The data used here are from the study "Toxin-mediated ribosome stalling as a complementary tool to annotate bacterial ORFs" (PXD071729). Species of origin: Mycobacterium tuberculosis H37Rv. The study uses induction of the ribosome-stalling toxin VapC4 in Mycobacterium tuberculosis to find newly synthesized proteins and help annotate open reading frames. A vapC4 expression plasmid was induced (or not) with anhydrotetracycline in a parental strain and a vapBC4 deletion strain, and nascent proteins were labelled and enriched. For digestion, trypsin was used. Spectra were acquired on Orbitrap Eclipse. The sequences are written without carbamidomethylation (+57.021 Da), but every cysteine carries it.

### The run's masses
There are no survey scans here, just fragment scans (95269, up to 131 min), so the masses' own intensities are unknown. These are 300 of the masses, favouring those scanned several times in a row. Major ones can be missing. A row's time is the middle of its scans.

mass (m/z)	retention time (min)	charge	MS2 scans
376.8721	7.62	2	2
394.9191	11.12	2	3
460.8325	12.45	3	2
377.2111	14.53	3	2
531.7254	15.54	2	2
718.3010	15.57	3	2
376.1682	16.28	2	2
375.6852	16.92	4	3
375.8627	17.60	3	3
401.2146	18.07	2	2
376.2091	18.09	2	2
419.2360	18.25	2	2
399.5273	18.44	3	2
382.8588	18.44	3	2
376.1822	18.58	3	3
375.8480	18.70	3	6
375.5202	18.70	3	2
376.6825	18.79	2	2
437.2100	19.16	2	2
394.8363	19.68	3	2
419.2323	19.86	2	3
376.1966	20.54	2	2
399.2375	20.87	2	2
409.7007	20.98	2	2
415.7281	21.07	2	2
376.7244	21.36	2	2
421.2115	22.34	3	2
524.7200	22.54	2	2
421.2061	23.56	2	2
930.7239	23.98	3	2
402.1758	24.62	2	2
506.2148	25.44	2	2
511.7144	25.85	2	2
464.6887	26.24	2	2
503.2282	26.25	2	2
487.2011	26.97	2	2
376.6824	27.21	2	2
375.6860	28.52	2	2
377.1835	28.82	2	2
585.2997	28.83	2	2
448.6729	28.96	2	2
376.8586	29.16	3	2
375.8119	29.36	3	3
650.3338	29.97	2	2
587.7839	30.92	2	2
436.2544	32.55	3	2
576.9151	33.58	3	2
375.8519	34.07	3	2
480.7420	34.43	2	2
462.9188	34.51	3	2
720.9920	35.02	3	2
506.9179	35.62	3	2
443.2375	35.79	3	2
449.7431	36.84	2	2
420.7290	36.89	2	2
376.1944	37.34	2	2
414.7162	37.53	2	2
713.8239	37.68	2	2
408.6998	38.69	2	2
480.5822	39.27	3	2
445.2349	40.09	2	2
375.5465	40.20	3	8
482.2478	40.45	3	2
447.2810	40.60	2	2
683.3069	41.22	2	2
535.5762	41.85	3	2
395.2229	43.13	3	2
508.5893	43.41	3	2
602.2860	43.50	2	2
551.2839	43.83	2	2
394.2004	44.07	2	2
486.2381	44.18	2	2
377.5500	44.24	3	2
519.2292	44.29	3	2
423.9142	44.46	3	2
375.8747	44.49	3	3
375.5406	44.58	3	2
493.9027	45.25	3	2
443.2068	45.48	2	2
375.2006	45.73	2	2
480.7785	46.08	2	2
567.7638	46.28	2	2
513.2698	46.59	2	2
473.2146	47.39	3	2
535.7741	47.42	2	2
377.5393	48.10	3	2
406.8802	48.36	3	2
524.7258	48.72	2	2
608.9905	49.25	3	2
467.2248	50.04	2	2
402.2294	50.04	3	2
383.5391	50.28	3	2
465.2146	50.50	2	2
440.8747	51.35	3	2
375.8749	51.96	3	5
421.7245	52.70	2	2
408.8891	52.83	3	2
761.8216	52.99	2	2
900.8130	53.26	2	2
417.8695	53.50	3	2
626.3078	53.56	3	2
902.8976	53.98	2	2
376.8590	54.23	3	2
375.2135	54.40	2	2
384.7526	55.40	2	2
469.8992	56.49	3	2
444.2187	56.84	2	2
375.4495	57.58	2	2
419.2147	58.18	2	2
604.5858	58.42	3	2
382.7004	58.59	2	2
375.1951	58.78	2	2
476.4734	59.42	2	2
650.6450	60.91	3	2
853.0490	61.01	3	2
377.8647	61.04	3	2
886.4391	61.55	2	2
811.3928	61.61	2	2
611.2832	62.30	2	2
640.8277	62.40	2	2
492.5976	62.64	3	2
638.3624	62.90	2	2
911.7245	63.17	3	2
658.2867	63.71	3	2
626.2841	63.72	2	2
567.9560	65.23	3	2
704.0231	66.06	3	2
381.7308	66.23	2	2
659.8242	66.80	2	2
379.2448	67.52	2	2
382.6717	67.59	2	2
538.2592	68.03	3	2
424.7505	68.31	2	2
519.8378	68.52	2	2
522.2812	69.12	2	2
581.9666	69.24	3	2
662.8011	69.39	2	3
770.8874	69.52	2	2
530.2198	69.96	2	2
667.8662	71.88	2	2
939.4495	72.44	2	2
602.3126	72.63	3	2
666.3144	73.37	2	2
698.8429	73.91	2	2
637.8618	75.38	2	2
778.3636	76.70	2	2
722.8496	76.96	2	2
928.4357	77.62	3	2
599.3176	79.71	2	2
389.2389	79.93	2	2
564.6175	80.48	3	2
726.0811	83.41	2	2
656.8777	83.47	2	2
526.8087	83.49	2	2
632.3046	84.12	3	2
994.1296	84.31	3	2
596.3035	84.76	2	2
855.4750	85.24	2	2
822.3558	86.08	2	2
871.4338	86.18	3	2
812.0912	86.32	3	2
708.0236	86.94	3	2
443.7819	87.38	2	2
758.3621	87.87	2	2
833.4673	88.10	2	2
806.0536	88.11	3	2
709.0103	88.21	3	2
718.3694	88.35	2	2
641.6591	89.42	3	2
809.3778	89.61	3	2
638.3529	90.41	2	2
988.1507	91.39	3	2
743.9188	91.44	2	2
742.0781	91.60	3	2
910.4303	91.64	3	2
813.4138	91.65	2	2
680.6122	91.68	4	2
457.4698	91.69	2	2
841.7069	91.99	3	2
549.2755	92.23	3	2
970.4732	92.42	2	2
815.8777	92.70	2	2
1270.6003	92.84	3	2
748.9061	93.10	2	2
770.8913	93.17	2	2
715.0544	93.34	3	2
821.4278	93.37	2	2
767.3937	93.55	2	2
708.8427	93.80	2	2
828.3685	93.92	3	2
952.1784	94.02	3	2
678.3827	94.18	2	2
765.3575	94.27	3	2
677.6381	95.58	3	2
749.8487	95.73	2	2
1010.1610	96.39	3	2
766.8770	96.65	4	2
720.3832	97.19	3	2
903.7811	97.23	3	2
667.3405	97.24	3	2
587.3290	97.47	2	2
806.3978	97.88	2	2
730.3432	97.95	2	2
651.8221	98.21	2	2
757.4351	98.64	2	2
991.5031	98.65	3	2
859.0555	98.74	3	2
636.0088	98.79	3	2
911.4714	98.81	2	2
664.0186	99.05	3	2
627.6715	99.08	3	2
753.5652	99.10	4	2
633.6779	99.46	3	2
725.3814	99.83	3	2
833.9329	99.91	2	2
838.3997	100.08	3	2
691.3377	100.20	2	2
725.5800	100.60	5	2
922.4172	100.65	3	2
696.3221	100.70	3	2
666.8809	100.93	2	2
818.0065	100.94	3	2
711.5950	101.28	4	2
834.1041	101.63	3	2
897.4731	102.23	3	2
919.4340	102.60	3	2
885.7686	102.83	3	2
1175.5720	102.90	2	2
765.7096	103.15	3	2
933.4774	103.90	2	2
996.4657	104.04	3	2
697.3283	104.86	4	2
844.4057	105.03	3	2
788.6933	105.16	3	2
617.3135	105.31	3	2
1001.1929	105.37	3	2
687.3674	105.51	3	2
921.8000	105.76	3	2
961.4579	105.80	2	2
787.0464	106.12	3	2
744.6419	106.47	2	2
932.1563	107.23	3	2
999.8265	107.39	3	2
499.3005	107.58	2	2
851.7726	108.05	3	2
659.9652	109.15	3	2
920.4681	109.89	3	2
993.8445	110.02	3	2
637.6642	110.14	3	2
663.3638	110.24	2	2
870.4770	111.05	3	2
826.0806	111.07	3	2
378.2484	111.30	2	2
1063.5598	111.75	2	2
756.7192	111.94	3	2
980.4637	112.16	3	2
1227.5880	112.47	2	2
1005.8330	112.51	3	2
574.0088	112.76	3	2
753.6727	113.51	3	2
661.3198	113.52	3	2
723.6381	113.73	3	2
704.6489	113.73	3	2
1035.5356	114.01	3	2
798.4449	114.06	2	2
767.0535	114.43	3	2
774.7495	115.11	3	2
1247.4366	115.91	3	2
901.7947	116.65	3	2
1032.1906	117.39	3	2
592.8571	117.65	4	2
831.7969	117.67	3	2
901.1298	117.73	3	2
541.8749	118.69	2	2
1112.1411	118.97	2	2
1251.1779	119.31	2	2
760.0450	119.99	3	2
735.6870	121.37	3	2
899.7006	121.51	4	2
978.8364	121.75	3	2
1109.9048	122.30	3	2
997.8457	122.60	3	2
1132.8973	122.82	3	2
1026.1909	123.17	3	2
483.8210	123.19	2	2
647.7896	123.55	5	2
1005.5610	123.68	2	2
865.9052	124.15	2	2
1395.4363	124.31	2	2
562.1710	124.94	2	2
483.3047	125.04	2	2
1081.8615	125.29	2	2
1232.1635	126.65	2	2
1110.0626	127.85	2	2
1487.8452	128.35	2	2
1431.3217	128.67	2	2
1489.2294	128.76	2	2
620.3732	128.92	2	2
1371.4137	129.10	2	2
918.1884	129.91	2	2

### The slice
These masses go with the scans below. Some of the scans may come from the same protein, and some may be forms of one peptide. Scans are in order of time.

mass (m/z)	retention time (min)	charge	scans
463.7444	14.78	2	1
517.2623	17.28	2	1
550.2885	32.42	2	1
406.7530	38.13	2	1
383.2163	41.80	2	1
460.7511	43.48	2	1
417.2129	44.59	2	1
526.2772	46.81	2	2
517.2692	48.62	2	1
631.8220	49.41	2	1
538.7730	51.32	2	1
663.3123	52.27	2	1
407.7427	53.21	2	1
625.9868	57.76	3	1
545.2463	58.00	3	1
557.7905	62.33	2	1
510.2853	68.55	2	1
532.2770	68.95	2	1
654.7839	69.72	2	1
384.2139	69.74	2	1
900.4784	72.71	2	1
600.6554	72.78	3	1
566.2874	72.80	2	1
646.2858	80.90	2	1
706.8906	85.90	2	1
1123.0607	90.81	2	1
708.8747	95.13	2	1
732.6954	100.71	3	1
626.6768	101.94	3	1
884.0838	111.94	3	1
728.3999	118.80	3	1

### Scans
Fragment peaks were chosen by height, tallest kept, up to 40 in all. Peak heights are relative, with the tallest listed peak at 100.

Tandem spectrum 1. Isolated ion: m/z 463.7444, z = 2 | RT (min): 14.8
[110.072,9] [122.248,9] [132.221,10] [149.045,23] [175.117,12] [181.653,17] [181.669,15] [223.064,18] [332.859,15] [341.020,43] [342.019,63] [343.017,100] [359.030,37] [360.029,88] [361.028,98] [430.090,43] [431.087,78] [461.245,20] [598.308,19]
Assignments: y1 (175.117) | y5 (461.245) | y6 (598.308) | immonium H (110.072)
Interpretation: LSQHAGSAR 0.85
Source protein: Tryptophan synthase beta chain (trpB, P9WFX9)

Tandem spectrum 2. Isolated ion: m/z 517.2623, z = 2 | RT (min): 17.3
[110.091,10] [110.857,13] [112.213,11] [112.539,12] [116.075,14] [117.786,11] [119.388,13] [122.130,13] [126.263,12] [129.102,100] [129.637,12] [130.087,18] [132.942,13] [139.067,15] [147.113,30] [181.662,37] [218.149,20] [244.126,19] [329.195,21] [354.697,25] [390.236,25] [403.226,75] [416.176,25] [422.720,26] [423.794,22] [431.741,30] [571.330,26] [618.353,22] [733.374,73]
Assignments: y1 (147.113) | y2 (218.149) | y4 (390.236) | y6 (618.353) | y7 (733.374) | b4 (416.176) | y1-H2O (129.102) | y1-NH3 (130.087) | y8-NH3(2+) (422.720)
Interpretation: GDKDVETAAK 0.99
Source protein: Tryptophan synthase beta chain (trpB, P9WFX9)

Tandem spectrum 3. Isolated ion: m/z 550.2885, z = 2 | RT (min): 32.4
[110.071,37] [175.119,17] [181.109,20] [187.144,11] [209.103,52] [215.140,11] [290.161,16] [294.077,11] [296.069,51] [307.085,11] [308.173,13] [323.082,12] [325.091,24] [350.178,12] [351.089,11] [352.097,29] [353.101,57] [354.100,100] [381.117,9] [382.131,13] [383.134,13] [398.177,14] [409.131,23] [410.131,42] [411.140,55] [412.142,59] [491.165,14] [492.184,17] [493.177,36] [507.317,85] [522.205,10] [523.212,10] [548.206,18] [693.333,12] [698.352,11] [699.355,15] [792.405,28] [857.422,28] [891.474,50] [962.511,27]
Assignments: y1 (175.119) | y6 (693.333) | y7 (792.405) | y8 (891.474) | y9 (962.511) | b2 (209.103) | b3 (308.173) | b3-H2O (290.161) | a2 (181.109) | immonium H (110.071)
Interpretation: HAVVICTGSR 0.99
Source protein: Probable oxidoreductase (lpdB, I6Y4U4)

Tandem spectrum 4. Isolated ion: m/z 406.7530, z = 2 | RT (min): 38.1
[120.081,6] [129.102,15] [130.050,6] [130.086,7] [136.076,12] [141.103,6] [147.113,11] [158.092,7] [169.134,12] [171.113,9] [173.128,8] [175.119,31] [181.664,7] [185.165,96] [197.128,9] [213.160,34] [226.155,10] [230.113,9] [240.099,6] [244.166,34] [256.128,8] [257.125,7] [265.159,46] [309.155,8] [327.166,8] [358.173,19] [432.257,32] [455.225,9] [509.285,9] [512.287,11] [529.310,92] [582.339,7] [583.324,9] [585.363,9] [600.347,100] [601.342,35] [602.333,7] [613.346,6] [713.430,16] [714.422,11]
Assignments: y1 (175.119) | y4 (432.257) | y5 (529.310) | y5(2+) (265.159) | y6 (600.347) | y7 (713.430) | b2 (213.160) | y1-NH3 (158.092) | y5-NH3 (512.287) | y6-H2O (582.339) | y6-NH3 (583.324) | a2 (185.165) | internal PGT (256.128) | internal APGT (327.166)
Interpretation: VIAPGTVR 0.99
Source protein: Conserved protein (Rv1864c, P95151)

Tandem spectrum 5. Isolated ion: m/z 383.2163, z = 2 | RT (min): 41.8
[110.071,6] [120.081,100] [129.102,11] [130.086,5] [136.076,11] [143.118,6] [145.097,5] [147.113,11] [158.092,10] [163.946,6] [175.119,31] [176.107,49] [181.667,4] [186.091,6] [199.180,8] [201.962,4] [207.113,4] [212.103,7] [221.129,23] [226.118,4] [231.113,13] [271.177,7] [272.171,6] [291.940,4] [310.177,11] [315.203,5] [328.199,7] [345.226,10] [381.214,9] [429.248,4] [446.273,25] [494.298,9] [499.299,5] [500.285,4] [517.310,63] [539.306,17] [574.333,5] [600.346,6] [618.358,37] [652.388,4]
Assignments: y1 (175.119) | y3 (345.226) | y4 (446.273) | y5 (517.310) | y6 (618.358) | y1-NH3 (158.092) | y2-NH3 (271.177) | y3-NH3 (328.199) | y4-NH3 (429.248) | y5-H2O (499.299) | y5-NH3 (500.285) | y6-H2O (600.346) | b2-H2O (231.113) | a2 (221.129) | immonium F (120.081)
Interpretation: FTATGIR 0.99
Source protein: FAD-containing monooxygenase EthA (ethA, P9WNF9)

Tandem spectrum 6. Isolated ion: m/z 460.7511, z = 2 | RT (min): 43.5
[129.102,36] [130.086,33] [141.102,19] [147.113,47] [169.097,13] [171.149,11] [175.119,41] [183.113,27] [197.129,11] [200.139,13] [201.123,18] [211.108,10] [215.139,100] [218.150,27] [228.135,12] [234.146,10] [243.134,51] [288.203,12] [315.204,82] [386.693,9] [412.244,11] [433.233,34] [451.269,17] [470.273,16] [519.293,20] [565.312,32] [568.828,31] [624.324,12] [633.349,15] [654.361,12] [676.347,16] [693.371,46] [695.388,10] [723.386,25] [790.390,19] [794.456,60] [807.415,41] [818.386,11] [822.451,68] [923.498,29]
Assignments: y1 (175.119) | y2 (288.203) | y3 (451.269) | y4 (565.312) | y5 (693.371) | y6 (807.415) | b2 (228.135) | y5-NH3 (676.347) | y6-NH3 (790.390) | b2-NH3 (211.108) | a2 (200.139)
Interpretation: LNQNYLR 0.99
Source protein: FAD-containing monooxygenase EthA (ethA, P9WNF9)

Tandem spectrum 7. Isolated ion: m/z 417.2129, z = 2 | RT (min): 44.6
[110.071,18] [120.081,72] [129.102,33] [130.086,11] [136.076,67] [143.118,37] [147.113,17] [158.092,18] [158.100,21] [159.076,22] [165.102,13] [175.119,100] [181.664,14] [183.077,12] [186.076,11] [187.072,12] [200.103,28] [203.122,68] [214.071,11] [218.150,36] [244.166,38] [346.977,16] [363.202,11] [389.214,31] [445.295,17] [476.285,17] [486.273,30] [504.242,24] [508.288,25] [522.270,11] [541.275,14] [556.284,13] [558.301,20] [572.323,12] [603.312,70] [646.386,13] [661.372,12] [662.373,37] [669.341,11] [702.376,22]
Assignments: y1 (175.119) | y3 (389.214) | y4 (504.242) | y5 (603.312) | y6 (702.376) | y1-NH3 (158.092) | a2 (203.122)
Interpretation: MVVDVDR 0.99
Source protein: Probable oxidoreductase (lpdB, I6Y4U4)

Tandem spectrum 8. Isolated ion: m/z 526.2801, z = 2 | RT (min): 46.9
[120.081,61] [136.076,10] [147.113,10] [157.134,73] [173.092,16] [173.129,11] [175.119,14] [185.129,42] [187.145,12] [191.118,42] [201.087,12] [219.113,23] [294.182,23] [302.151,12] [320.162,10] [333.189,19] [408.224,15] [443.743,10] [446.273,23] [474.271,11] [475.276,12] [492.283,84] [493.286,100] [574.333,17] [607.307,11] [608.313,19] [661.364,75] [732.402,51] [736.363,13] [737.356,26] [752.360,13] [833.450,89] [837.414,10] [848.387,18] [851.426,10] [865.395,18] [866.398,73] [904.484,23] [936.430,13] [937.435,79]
Assignments: y1 (175.119) | y3 (333.189) | y4 (446.273) | y5 (574.333) | y6 (661.364) | y7 (732.402) | y8 (833.450) | y9 (904.484) | b2 (219.113) | b3 (320.162) | y8-H2O(2+) (408.224) | y9-H2O(2+) (443.743) | b3-H2O (302.151) | a2 (191.118) | internal AT (173.092) | immonium F (120.081)
Interpretation: FATASQLASR 0.99
Source protein: Dimethylallyltranstransferase (grcC2, O05572)
Likely also present: LAEEDPTFK [z=2] - y1 (147.113) | b2 (185.129) | y2 (294.182) | y4 (492.283) | y5 (607.307) | y7 (865.395) | y8 (936.430)

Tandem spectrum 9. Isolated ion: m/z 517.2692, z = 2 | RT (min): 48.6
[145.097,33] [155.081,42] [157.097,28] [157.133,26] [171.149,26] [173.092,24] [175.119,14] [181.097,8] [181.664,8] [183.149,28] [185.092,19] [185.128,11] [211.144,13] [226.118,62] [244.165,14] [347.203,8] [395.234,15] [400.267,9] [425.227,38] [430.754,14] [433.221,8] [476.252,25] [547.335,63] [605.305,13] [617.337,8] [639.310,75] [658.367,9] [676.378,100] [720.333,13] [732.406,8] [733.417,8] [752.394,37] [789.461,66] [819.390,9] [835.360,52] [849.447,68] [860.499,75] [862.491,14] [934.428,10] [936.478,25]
Assignments: y1 (175.119) | y3 (347.203) | y4 (476.252) | y5 (639.310) | y6 (752.394) | y7 (849.447) | y7(2+) (425.227) | y8 (936.478) | b2 (185.092) | a2 (157.097)
Interpretation: PSPLYEATR 0.99
Source protein: Tryptophan synthase beta chain (trpB, P9WFX9)

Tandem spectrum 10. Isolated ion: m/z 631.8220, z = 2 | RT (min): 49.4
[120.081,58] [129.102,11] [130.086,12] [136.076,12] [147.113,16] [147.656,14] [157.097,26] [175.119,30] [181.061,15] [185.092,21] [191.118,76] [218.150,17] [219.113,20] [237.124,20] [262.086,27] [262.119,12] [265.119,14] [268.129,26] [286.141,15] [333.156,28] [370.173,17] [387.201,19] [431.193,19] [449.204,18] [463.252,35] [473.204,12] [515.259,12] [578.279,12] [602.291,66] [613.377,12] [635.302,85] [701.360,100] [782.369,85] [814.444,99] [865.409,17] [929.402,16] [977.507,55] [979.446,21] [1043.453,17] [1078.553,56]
Assignments: y1 (175.119) | y3 (387.201) | y4 (515.259) | y5 (602.291) | y6 (701.360) | y7 (814.444) | y8 (977.507) | y9 (1078.553) | b2 (185.092) | b3 (286.141) | b4 (449.204) | y3-NH3 (370.173) | b3-H2O (268.129) | b4-H2O (431.193) | a2 (157.097) | internal TY-CO (237.124) | internal TY (265.119) | immonium Y (136.076)
Interpretation: SPTYIVSQPDR 0.99
Source protein: FAD-containing monooxygenase EthA (ethA, P9WNF9)
Likely also present: AFNM[Oxidation]FGDSSAAK [z=2] - y1 (147.113) | y2 (218.150) | b2 (219.113) | b3 (333.156) | y5 (463.252) | y6 (578.279) | y7 (635.302) | y8 (782.369) | y9 (929.402) | y10 (1043.453)

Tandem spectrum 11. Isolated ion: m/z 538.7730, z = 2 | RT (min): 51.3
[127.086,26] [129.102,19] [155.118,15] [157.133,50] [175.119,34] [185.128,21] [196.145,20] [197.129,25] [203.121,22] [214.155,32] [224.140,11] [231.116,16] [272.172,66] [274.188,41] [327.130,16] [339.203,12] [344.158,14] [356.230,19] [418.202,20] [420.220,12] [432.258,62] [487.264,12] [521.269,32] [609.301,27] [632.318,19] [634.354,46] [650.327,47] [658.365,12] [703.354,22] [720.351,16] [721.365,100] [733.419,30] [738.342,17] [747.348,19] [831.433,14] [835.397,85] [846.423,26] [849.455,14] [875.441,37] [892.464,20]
Assignments: y1 (175.119) | y2 (274.188) | y5 (609.301) | y6 (738.342) | y7 (835.397) | y7(2+) (418.202) | b3 (339.203) | b2-H2O (224.140) | a2 (214.155)
Interpretation: QLPEGYDVR 0.99
Source protein: FAD-containing monooxygenase EthA (ethA, P9WNF9)

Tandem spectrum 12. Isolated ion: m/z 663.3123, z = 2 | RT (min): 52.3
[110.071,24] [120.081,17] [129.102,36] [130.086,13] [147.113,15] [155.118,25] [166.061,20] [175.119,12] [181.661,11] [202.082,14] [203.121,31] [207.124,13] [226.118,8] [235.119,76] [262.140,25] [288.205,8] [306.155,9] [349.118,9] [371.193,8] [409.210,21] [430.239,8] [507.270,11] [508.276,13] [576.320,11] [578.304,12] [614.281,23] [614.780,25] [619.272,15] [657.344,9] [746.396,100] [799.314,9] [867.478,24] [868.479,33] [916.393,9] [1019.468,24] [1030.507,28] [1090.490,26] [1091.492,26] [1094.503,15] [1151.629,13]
Assignments: y1 (175.119) | y5 (507.270) | y6 (578.304) | y8 (746.396) | y12 (1094.503) | y12-CH4SO (1030.507) | a2 (203.121) | internal SGG (202.082) | internal SGGM[Oxidation] (349.118) | immonium F (120.081) | y5 iso1 (508.276)
Interpretation: VMSGGM[Oxidation]PAAAFGGR picked at isotope +1 0.85
Source protein: Glutamate-1-semialdehyde 2,1-aminomutase (hemL, P9WMN9)

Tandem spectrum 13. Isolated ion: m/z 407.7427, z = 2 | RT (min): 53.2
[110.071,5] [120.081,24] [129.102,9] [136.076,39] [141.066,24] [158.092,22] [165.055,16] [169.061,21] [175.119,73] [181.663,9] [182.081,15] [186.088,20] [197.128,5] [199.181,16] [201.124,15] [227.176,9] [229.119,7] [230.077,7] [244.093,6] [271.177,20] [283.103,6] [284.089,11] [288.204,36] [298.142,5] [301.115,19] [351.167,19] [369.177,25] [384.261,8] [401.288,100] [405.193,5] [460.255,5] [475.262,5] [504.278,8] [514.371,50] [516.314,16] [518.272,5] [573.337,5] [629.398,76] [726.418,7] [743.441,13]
Assignments: y1 (175.119) | y2 (288.204) | y3 (401.288) | y4 (514.371) | y5 (629.398) | y6 (743.441) | b2 (186.088) | b3 (301.115) | y2-NH3 (271.177) | y3-NH3 (384.261) | y6-NH3 (726.418) | b2-NH3 (169.061) | b3-H2O (283.103) | b3-NH3 (284.089) | a2 (158.092) | internal IL-CO (199.181) | internal DI-CO (201.124) | internal IL (227.176) | internal DI (229.119) | internal ND (230.077)
Interpretation: ANDILIR 0.99
Source protein: Probable conserved Mce associated protein (Rv0177, O07421)

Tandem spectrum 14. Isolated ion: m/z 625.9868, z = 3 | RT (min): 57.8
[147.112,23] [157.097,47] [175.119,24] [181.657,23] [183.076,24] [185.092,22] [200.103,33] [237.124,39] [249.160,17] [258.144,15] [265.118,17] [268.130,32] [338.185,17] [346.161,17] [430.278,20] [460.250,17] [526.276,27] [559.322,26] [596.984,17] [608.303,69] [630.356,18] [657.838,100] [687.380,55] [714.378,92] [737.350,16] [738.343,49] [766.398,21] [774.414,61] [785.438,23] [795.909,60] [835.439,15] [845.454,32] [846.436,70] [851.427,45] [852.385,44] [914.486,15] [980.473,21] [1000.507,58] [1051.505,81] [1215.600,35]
Compared with scan 10, this peptide measures about 613.31 Da heavier. Recurring here: that scan's b2. Moved by the same mass: scan 10's y3 to 1000.507 (y9 here), y5 to 1215.600 (y11 here).
Assignments: y1 (147.112) | y9 (1000.507) | y11 (1215.600) | y11(2+) (608.303) | y12(2+) (657.838) | y13(2+) (714.378) | y14(2+) (795.909) | y15(2+) (846.436) | b2 (185.092) | b3-H2O (268.130) | a2 (157.097) | a3 (258.144) | internal TY-CO (237.124) | internal TY (265.118)
Interpretation: SPTYIVSQPDRDGIAEK 0.90
Source protein: FAD-containing monooxygenase EthA (ethA, P9WNF9)
Likely also present: AQAEIYDVADR [z=2] - y1 (175.119) | b2 (200.103) | y4 (460.250) | y6 (738.343) | y7 (851.427) | y8 (980.473) | y9 (1051.505)

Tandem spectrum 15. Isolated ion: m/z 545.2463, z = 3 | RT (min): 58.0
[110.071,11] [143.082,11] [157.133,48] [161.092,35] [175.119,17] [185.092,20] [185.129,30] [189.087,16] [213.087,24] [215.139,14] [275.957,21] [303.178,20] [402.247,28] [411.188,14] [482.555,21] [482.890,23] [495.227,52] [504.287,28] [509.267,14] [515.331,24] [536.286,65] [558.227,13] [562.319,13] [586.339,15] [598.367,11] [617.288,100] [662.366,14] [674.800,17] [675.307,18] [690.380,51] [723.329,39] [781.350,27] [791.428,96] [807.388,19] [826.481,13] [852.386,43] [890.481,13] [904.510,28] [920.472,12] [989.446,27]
Assignments: y1 (175.119) | y6 (781.350) | y7 (852.386) | y8 (989.446) | y8(2+) (495.227) | y10(2+) (617.288) | y11(2+) (674.800) | y12(2+) (723.329) | y12(3+) (482.555) | b2 (189.087) | a2 (161.092) | immonium H (110.071) | y12(3+) iso1 (482.890) | y11(2+) iso1 (675.307)
Interpretation: TSPDPFHANEYAER 0.99
Source protein: Probable conserved Mce associated protein (Rv0177, O07421)

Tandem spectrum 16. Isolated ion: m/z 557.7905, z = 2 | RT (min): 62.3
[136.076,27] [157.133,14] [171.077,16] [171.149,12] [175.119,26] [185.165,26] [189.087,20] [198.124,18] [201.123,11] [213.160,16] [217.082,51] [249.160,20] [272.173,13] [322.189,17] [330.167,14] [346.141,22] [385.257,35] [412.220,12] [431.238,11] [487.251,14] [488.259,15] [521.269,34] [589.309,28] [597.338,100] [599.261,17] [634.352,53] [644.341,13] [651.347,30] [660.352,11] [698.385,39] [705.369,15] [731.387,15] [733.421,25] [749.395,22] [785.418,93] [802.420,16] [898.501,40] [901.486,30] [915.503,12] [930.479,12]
Assignments: y1 (175.119) | y2 (272.173) | y3 (385.257) | y5 (597.338) | y6 (698.385) | y7 (785.418) | y8 (898.501) | b2 (217.082) | b3 (330.167) | a2 (189.087) | internal LS (201.123)
Interpretation: TDLSTPDLPR 0.99
Source protein: Tryptophan synthase beta chain (trpB, P9WFX9)
Likely also present: VVLAAAPPGYR [z=2] - y5 (589.309) | y6 (660.352) | y7 (731.387) | y8 (802.420) | y9 (915.503)

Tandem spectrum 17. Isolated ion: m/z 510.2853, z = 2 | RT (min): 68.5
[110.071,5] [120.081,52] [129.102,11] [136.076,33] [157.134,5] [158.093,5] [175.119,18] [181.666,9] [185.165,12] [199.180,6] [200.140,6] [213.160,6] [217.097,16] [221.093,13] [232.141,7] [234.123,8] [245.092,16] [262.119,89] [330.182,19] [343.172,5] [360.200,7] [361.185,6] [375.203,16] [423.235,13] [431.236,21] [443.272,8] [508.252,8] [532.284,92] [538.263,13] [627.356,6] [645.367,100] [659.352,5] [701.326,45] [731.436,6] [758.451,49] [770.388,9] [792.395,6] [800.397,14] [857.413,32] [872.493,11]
Assignments: y1 (175.119) | y2 (232.141) | y3 (360.200) | y4 (431.236) | y5 (532.284) | y6 (645.367) | y7 (758.451) | y8 (872.493) | b2 (262.119) | b3 (375.203) | y1-NH3 (158.093) | y3-NH3 (343.172) | y6-H2O (627.356) | b2-NH3 (245.092) | a2 (234.123) | immonium F (120.081)
Interpretation: FNILTAQGR 0.99
Source protein: Bifunctional AAC/APH (Rv3225c, O05841)

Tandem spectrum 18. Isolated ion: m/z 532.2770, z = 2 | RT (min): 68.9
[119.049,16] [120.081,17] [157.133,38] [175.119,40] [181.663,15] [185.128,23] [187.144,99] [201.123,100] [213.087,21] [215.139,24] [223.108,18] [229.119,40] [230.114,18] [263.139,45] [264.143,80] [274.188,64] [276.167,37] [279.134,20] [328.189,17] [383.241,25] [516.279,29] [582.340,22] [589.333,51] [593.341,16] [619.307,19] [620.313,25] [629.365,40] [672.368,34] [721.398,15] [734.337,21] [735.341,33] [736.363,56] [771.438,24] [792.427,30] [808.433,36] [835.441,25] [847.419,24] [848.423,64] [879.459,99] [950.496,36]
Assignments: y1 (175.119) | y2 (274.188) | y5 (589.333) | y6 (736.363) | y7 (835.441) | b2 (229.119) | b3 (328.189) | y4-NH3(2+) (230.114) | y6-CH4SO (672.368) | y7-CH4SO (771.438) | a2 (201.123)
Interpretation: DIVM[Oxidation]LSDVR 0.99
Source protein: Probable conserved Mce associated protein (Rv0177, O07421)

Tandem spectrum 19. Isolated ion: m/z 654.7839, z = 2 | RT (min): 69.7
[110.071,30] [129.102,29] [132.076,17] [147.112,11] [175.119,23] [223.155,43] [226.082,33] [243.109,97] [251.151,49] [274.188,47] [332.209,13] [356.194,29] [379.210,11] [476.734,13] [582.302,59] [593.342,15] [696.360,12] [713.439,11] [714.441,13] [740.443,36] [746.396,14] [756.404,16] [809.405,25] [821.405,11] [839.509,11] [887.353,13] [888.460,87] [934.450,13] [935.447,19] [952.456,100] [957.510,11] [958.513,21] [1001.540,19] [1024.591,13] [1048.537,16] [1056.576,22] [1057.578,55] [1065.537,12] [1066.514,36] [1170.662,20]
Assignments: y1 (175.119) | y3 (379.210) | y5 (593.342) | y6 (756.404)
Interpretation: SDSDM[Oxidation]YTLGFR picked at isotope +1 0.80
Source protein: FAD-containing monooxygenase EthA (ethA, P9WNF9), if the peptide is right

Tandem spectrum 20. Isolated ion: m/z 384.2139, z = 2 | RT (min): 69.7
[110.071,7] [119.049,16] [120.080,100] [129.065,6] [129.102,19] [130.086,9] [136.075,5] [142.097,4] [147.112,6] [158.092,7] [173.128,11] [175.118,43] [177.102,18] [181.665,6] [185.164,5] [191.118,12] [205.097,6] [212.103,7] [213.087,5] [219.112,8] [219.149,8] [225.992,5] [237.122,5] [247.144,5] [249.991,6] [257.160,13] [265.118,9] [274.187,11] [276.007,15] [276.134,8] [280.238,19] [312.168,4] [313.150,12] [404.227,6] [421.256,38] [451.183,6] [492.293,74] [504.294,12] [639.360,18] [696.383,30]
Assignments: y1 (175.118) | y2 (274.187) | y3 (421.256) | y4 (492.293) | y5 (639.360) | y6 (696.383) | b2 (129.065) | b3 (276.134) | y1-NH3 (158.092) | y2-NH3 (257.160) | y3-NH3 (404.227) | internal GF-CO (177.102) | internal FA-CO (191.118) | internal GF (205.097) | internal FA (219.112) | internal FV-CO (219.149) | internal FV (247.144) | immonium F (120.080)
Interpretation: AGFAFVR 0.99
Source protein: Bifunctional AAC/APH (Rv3225c, O05841)

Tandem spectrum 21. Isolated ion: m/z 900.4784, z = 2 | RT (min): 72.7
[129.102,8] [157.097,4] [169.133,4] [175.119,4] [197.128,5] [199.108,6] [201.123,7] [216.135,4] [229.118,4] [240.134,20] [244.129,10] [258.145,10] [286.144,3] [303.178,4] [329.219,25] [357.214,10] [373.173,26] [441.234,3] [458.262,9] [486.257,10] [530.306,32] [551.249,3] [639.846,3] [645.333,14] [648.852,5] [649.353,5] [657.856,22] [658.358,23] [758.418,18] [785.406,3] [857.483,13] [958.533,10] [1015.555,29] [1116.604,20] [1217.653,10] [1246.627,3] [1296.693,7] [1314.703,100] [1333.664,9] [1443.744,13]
Assignments: y1 (175.119) | y2 (303.178) | y5 (530.306) | y6 (645.333) | y7 (758.418) | y8 (857.483) | y9 (958.533) | y10 (1015.555) | y11 (1116.604) | y12 (1217.653) | y13 (1314.703) | y13(2+) (657.856) | y14 (1443.744) | b2 (201.123) | b3 (258.145) | b4 (357.214) | b5 (486.257) | b8 (785.406) | y13-H2O (1296.693) | y13-H2O(2+) (648.852) | b3-H2O (240.134) | a4 (329.219) | a5 (458.262) | internal GV-CO (129.102) | internal GV (157.097) | internal PT (199.108) | internal VE (229.118) | internal SGV (244.129) | internal SGVE (373.173) | y13-H2O(2+) iso1 (649.353) | y13(2+) iso1 (658.358)
Interpretation: ISGVEPTTGTVLDAGVQR 0.99
Source protein: Probable conserved Mce associated protein (Rv0177, O07421)

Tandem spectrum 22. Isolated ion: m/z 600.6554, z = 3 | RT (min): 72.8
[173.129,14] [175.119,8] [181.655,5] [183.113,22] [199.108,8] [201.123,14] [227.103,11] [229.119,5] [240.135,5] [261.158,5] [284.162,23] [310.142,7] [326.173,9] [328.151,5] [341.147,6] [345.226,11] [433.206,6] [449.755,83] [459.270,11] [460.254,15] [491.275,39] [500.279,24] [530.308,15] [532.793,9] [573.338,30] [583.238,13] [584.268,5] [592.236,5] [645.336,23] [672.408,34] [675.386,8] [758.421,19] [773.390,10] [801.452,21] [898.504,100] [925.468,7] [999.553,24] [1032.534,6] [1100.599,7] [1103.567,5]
Same neutral mass as scan 21, at another charge and at about the same time. Recurring here: that scan's b2, y1, y5, y6 and y7.
Assignments: y1 (175.119) | y4 (459.270) | y5 (530.308) | y6 (645.336) | y7 (758.421) | b2 (201.123) | b2-H2O (183.113) | b3-H2O (240.135) | b10-H2O (925.468) | a2 (173.129) | internal EPT-H2O (310.142) | internal VEP (326.173) | internal EPT (328.151)
Interpretation: ISGVEPTTGTVLDAGVQR 0.90
Source protein: Probable conserved Mce associated protein (Rv0177, O07421)
Likely also present: VTTPEVLDVAR [z=2] - y3 (345.226) | y4 (460.254) | y5 (573.338) | y6 (672.408) | y7 (801.452) | y8 (898.504) | y9 (999.553) | y10 (1100.599)

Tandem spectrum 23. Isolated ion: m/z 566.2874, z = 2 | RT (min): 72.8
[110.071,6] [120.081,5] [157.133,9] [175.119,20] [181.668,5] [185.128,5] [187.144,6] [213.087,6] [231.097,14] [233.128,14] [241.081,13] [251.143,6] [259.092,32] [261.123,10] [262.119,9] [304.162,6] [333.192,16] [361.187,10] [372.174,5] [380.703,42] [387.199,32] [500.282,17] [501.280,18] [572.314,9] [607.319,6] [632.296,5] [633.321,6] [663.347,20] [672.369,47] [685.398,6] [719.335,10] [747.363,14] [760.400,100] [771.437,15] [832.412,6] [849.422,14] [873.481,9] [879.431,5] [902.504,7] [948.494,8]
Assignments: y1 (175.119) | y3 (387.199) | y4 (500.282) | y5 (663.347) | y6 (760.400) | y6(2+) (380.703) | y7 (873.481) | b2 (259.092) | b3 (372.174) | b5 (632.296) | b2-H2O (241.081) | a2 (231.097) | internal PD (213.087) | internal PY-CO (233.128) | internal PY (261.123)
Interpretation: EELPYLPDR 0.99
Source protein: Dimethylallyltranstransferase (grcC2, O05572)

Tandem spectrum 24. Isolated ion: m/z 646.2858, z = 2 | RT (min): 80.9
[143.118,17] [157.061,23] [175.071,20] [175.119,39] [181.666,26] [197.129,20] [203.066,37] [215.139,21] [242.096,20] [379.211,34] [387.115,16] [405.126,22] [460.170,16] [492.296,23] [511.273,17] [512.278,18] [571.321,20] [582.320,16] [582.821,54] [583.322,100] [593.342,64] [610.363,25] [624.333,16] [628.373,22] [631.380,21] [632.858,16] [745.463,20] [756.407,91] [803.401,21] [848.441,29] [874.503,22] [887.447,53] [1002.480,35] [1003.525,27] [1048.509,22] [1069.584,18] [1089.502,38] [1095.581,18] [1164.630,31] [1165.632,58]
Assignments: y1 (175.119) | y3 (379.211) | y4 (492.296) | y5 (593.342) | y6 (756.407) | y7 (887.447) | y8 (1002.480) | y9 (1089.502) | b2 (203.066) | b4 (405.126) | b4-H2O (387.115) | a2 (175.071)
Interpretation: SDSDMYTLGFR 0.99
Source protein: FAD-containing monooxygenase EthA (ethA, P9WNF9)

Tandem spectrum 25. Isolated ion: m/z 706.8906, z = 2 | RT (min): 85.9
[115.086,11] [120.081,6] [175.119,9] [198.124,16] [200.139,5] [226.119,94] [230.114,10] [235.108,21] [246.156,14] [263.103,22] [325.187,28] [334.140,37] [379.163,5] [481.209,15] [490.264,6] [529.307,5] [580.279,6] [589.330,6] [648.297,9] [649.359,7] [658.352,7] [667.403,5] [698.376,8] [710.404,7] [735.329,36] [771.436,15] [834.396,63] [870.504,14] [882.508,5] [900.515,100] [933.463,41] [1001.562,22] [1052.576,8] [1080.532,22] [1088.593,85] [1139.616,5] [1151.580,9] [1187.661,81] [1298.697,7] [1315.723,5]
Assignments: y1 (175.119) | y5 (529.307) | y6 (658.352) | y7 (771.436) | y8 (870.504) | parent-NH3(2+) (698.376)
Interpretation: IGSDGLVLEVSAPR 0.90
Source protein: Conserved protein (Rv1864c, P95151)
Likely also present: DFAFVVSSEADAR [z=2] - y2 (246.156) | b2 (263.103) | b3 (334.140) | b4 (481.209) | b5 (580.279) | y6 (648.297) | y7 (735.329) | y8 (834.396) | y9 (933.463) | y10 (1080.532)

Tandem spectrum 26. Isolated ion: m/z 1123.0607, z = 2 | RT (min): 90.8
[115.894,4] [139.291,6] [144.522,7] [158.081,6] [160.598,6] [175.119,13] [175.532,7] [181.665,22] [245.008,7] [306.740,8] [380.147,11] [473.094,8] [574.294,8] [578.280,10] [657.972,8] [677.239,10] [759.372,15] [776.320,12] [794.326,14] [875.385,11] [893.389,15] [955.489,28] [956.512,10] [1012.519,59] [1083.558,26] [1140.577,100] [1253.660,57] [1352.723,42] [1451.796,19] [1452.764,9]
Assignments: y1 (175.119) | y5 (574.294) | y7 (759.372) | y9 (955.489) | y10 (1012.519) | y11 (1083.558) | y12 (1140.577) | y13 (1253.660) | y14 (1352.723) | y15 (1451.796) | b7 (794.326) | b8 (893.389) | b6-H2O (677.239) | b8-H2O (875.385) | internal TYD (380.147)
Interpretation: EGETYDVVVLGAGPVGQNVADR 0.90
Source protein: Probable oxidoreductase (lpdB, I6Y4U4)

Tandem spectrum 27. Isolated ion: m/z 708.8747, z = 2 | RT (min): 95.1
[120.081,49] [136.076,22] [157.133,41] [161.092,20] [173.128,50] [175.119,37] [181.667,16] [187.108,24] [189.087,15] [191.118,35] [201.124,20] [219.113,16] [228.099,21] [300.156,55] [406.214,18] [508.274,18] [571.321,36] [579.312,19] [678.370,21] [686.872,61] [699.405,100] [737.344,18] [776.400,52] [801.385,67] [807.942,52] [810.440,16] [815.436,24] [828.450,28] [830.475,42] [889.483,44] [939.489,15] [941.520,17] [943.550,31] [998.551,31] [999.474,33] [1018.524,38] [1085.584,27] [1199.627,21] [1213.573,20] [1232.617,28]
Assignments: y4 (406.214) | y8 (776.400) | y9 (889.483) | y10 (1018.524) | y12 (1232.617) | b3 (300.156) | y2-NH3 (201.124) | a2 (157.133)
Interpretation: AIDVEIGDVVMGAK 0.90
Source protein: Probable oxidoreductase (lpdB, I6Y4U4)

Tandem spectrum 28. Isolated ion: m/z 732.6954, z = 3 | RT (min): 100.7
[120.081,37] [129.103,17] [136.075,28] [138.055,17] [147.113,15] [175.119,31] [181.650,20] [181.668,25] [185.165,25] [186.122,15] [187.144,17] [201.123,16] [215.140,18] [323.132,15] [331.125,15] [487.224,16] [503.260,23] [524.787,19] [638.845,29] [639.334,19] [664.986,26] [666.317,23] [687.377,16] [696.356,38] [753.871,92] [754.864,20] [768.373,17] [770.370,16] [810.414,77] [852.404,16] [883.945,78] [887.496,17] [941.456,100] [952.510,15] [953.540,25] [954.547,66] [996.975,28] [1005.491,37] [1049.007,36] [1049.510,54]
Assignments: y1 (175.119) | y9(2+) (524.787) | y11(2+) (638.845) | y12(2+) (696.356) | y13(2+) (753.871) | y14(2+) (810.414) | y15(2+) (883.945) | y16(2+) (941.456) | y17(2+) (1005.491) | y18(2+) (1049.007) | y17-NH3(2+) (996.975) | internal SQD (331.125) | immonium F (120.081) | immonium Y (136.075) | y18(2+) iso1 (1049.510)
Interpretation: VSQDFLDDLDRLQANYAGR 0.99
Source protein: Tryptophan synthase beta chain (trpB, P9WFX9)

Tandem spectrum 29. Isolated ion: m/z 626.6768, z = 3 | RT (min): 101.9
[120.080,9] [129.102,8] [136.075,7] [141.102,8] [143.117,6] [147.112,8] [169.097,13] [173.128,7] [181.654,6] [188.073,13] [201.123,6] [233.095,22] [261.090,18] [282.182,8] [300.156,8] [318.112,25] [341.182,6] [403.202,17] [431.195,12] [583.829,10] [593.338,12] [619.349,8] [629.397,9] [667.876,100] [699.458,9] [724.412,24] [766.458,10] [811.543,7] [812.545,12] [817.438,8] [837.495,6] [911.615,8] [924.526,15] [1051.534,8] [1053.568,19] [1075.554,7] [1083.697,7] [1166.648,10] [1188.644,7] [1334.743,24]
Assignments: y1 (147.112) | y7 (629.397) | y8 (766.458) | y9 (837.495) | y10 (924.526) | y11 (1053.568) | y12 (1166.648) | y12(2+) (583.829) | y13(2+) (619.349) | y14 (1334.743) | y14(2+) (667.876) | y15(2+) (724.412) | b2 (261.090) | b3 (318.112) | b4 (431.195) | y1-H2O (129.102) | a2 (233.095) | a4 (403.202) | internal PA-CO (141.102) | internal PA (169.097) | internal IPA (282.182) | internal EGI (300.156)
Interpretation: MEGIIPAIESAHAVAGALK 0.99
Source protein: Tryptophan synthase beta chain (trpB, P9WFX9)

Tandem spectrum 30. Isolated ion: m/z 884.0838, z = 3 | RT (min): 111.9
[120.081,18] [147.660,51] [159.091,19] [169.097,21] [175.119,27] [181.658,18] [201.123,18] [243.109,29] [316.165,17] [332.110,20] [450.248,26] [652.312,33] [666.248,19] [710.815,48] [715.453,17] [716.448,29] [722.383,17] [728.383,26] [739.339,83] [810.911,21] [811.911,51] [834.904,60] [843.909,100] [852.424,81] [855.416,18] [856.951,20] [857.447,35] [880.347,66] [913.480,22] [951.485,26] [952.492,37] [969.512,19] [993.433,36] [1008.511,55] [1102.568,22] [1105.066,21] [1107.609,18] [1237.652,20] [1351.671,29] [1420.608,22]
Assignments: y1 (175.119) | y5 (666.248) | y7 (880.347) | y8 (993.433) | y12 (1420.608) | y12(2+) (710.815) | b3 (332.110) | immonium W (159.091)
Interpretation: TDDIGLETIGLTPGSWLDVDDTCR picked at isotope +1 0.90
Source protein: Probable oxidoreductase (lpdB, I6Y4U4)

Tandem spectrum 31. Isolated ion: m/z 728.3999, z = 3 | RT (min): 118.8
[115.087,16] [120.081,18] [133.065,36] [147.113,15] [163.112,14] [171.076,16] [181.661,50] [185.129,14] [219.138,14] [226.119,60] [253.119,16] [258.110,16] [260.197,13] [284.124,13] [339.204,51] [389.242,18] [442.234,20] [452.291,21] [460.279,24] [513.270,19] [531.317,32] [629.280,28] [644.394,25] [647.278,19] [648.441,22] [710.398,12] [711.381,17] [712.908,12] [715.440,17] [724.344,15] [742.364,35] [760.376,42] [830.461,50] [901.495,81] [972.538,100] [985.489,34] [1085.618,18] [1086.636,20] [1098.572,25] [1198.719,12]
Assignments: y1 (147.113) | y2 (260.197) | y3 (389.242) | y4 (460.279) | y5 (531.317) | y6 (644.394) | y7 (715.440) | y8 (830.461) | y9 (901.495) | y10 (972.538) | y11 (1085.618) | y12 (1198.719) | b6 (647.278) | b7 (760.376) | b9 (985.489) | b10 (1098.572) | b2-H2O (171.076) | b6-H2O (629.280) | b7-H2O (742.364) | internal LA (185.129) | internal PQ (226.119) | internal AAD (258.110) | internal LPQ (339.204) | internal LLPQ (452.291)
Interpretation: TSESELLPQLLAADALAAELK 0.99
Source protein: Conserved protein (Rv1864c, P95151)

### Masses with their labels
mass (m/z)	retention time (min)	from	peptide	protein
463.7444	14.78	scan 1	LSQHAGSAR	trpB
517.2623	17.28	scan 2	GDKDVETAAK	trpB
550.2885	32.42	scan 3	HAVVICTGSR	lpdB
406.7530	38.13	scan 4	VIAPGTVR	Conserved protein (P95151)
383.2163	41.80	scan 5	FTATGIR	ethA
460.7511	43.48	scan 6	LNQNYLR	ethA
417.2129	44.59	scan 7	MVVDVDR	lpdB
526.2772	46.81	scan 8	FATASQLASR	grcC2
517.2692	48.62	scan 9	PSPLYEATR	trpB
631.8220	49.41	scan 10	SPTYIVSQPDR	ethA
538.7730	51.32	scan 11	QLPEGYDVR	ethA
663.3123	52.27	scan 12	VMSGGM[Oxidation]PAAAFGGR picked at isotope +1	hemL
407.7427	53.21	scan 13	ANDILIR	Probable conserved Mce associated protein (O07421)
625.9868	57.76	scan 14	SPTYIVSQPDRDGIAEK	ethA
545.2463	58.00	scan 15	TSPDPFHANEYAER	Probable conserved Mce associated protein (O07421)
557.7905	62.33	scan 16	TDLSTPDLPR	trpB
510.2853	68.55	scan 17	FNILTAQGR	Bifunctional AAC/APH (O05841)
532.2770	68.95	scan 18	DIVM[Oxidation]LSDVR	Probable conserved Mce associated protein (O07421)
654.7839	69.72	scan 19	SDSDM[Oxidation]YTLGFR picked at isotope +1 (uncertain)	ethA, if the peptide is right
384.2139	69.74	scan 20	AGFAFVR	Bifunctional AAC/APH (O05841)
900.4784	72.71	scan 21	ISGVEPTTGTVLDAGVQR	Probable conserved Mce associated protein (O07421)
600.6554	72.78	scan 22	ISGVEPTTGTVLDAGVQR	Probable conserved Mce associated protein (O07421)
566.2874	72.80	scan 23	EELPYLPDR	grcC2
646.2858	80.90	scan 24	SDSDMYTLGFR	ethA
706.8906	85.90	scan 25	IGSDGLVLEVSAPR	Conserved protein (P95151)
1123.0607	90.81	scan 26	EGETYDVVVLGAGPVGQNVADR	lpdB
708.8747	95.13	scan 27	AIDVEIGDVVMGAK	lpdB
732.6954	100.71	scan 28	VSQDFLDDLDRLQANYAGR	trpB
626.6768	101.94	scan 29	MEGIIPAIESAHAVAGALK	trpB
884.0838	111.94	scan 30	TDDIGLETIGLTPGSWLDVDDTCR picked at isotope +1	lpdB
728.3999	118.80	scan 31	TSESELLPQLLAADALAAELK	Conserved protein (P95151)

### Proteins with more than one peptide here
- Scans 1, 2, 9, 16, 28 and 29: 6 peptides of Tryptophan synthase beta chain (trpB, P9WFX9). These scans cover residues 2-11, 61-97, 367-385 and 404-413 of its 421 residues.
- Scans 3, 7, 26, 27 and 30: 5 peptides of Probable oxidoreductase (lpdB, I6Y4U4). These scans cover residues 18-39, 155-164, 292-315, 406-419 and 431-437 of its 499 residues.
- Scans 4, 25 and 31: 3 peptides of Conserved protein (Rv1864c, P95151). These scans cover residues 136-149, 180-187 and 212-232 of its 251 residues.
- Scans 5, 6, 10, 11, 14 and 24: 6 peptides of FAD-containing monooxygenase EthA (ethA, P9WNF9). These scans cover residues 55-65, 208-224, 271-279, 320-326 and 457-463 of its 489 residues. Scan 19 may belong here too.
- Scans 8 and 23: 2 peptides of Dimethylallyltranstransferase (grcC2, O05572). These scans cover residues 123-132 and 299-307 of its 325 residues.
- Scans 13, 15, 18, 21 and 22: 4 peptides of Probable conserved Mce associated protein (Rv0177, O07421). These scans cover residues 63-71, 78-91 and 108-132 of its 184 residues.
- Scans 17 and 20: 2 peptides of Bifunctional AAC/APH (Rv3225c, O05841). These scans cover residues 150-156 and 373-381 of its 474 residues.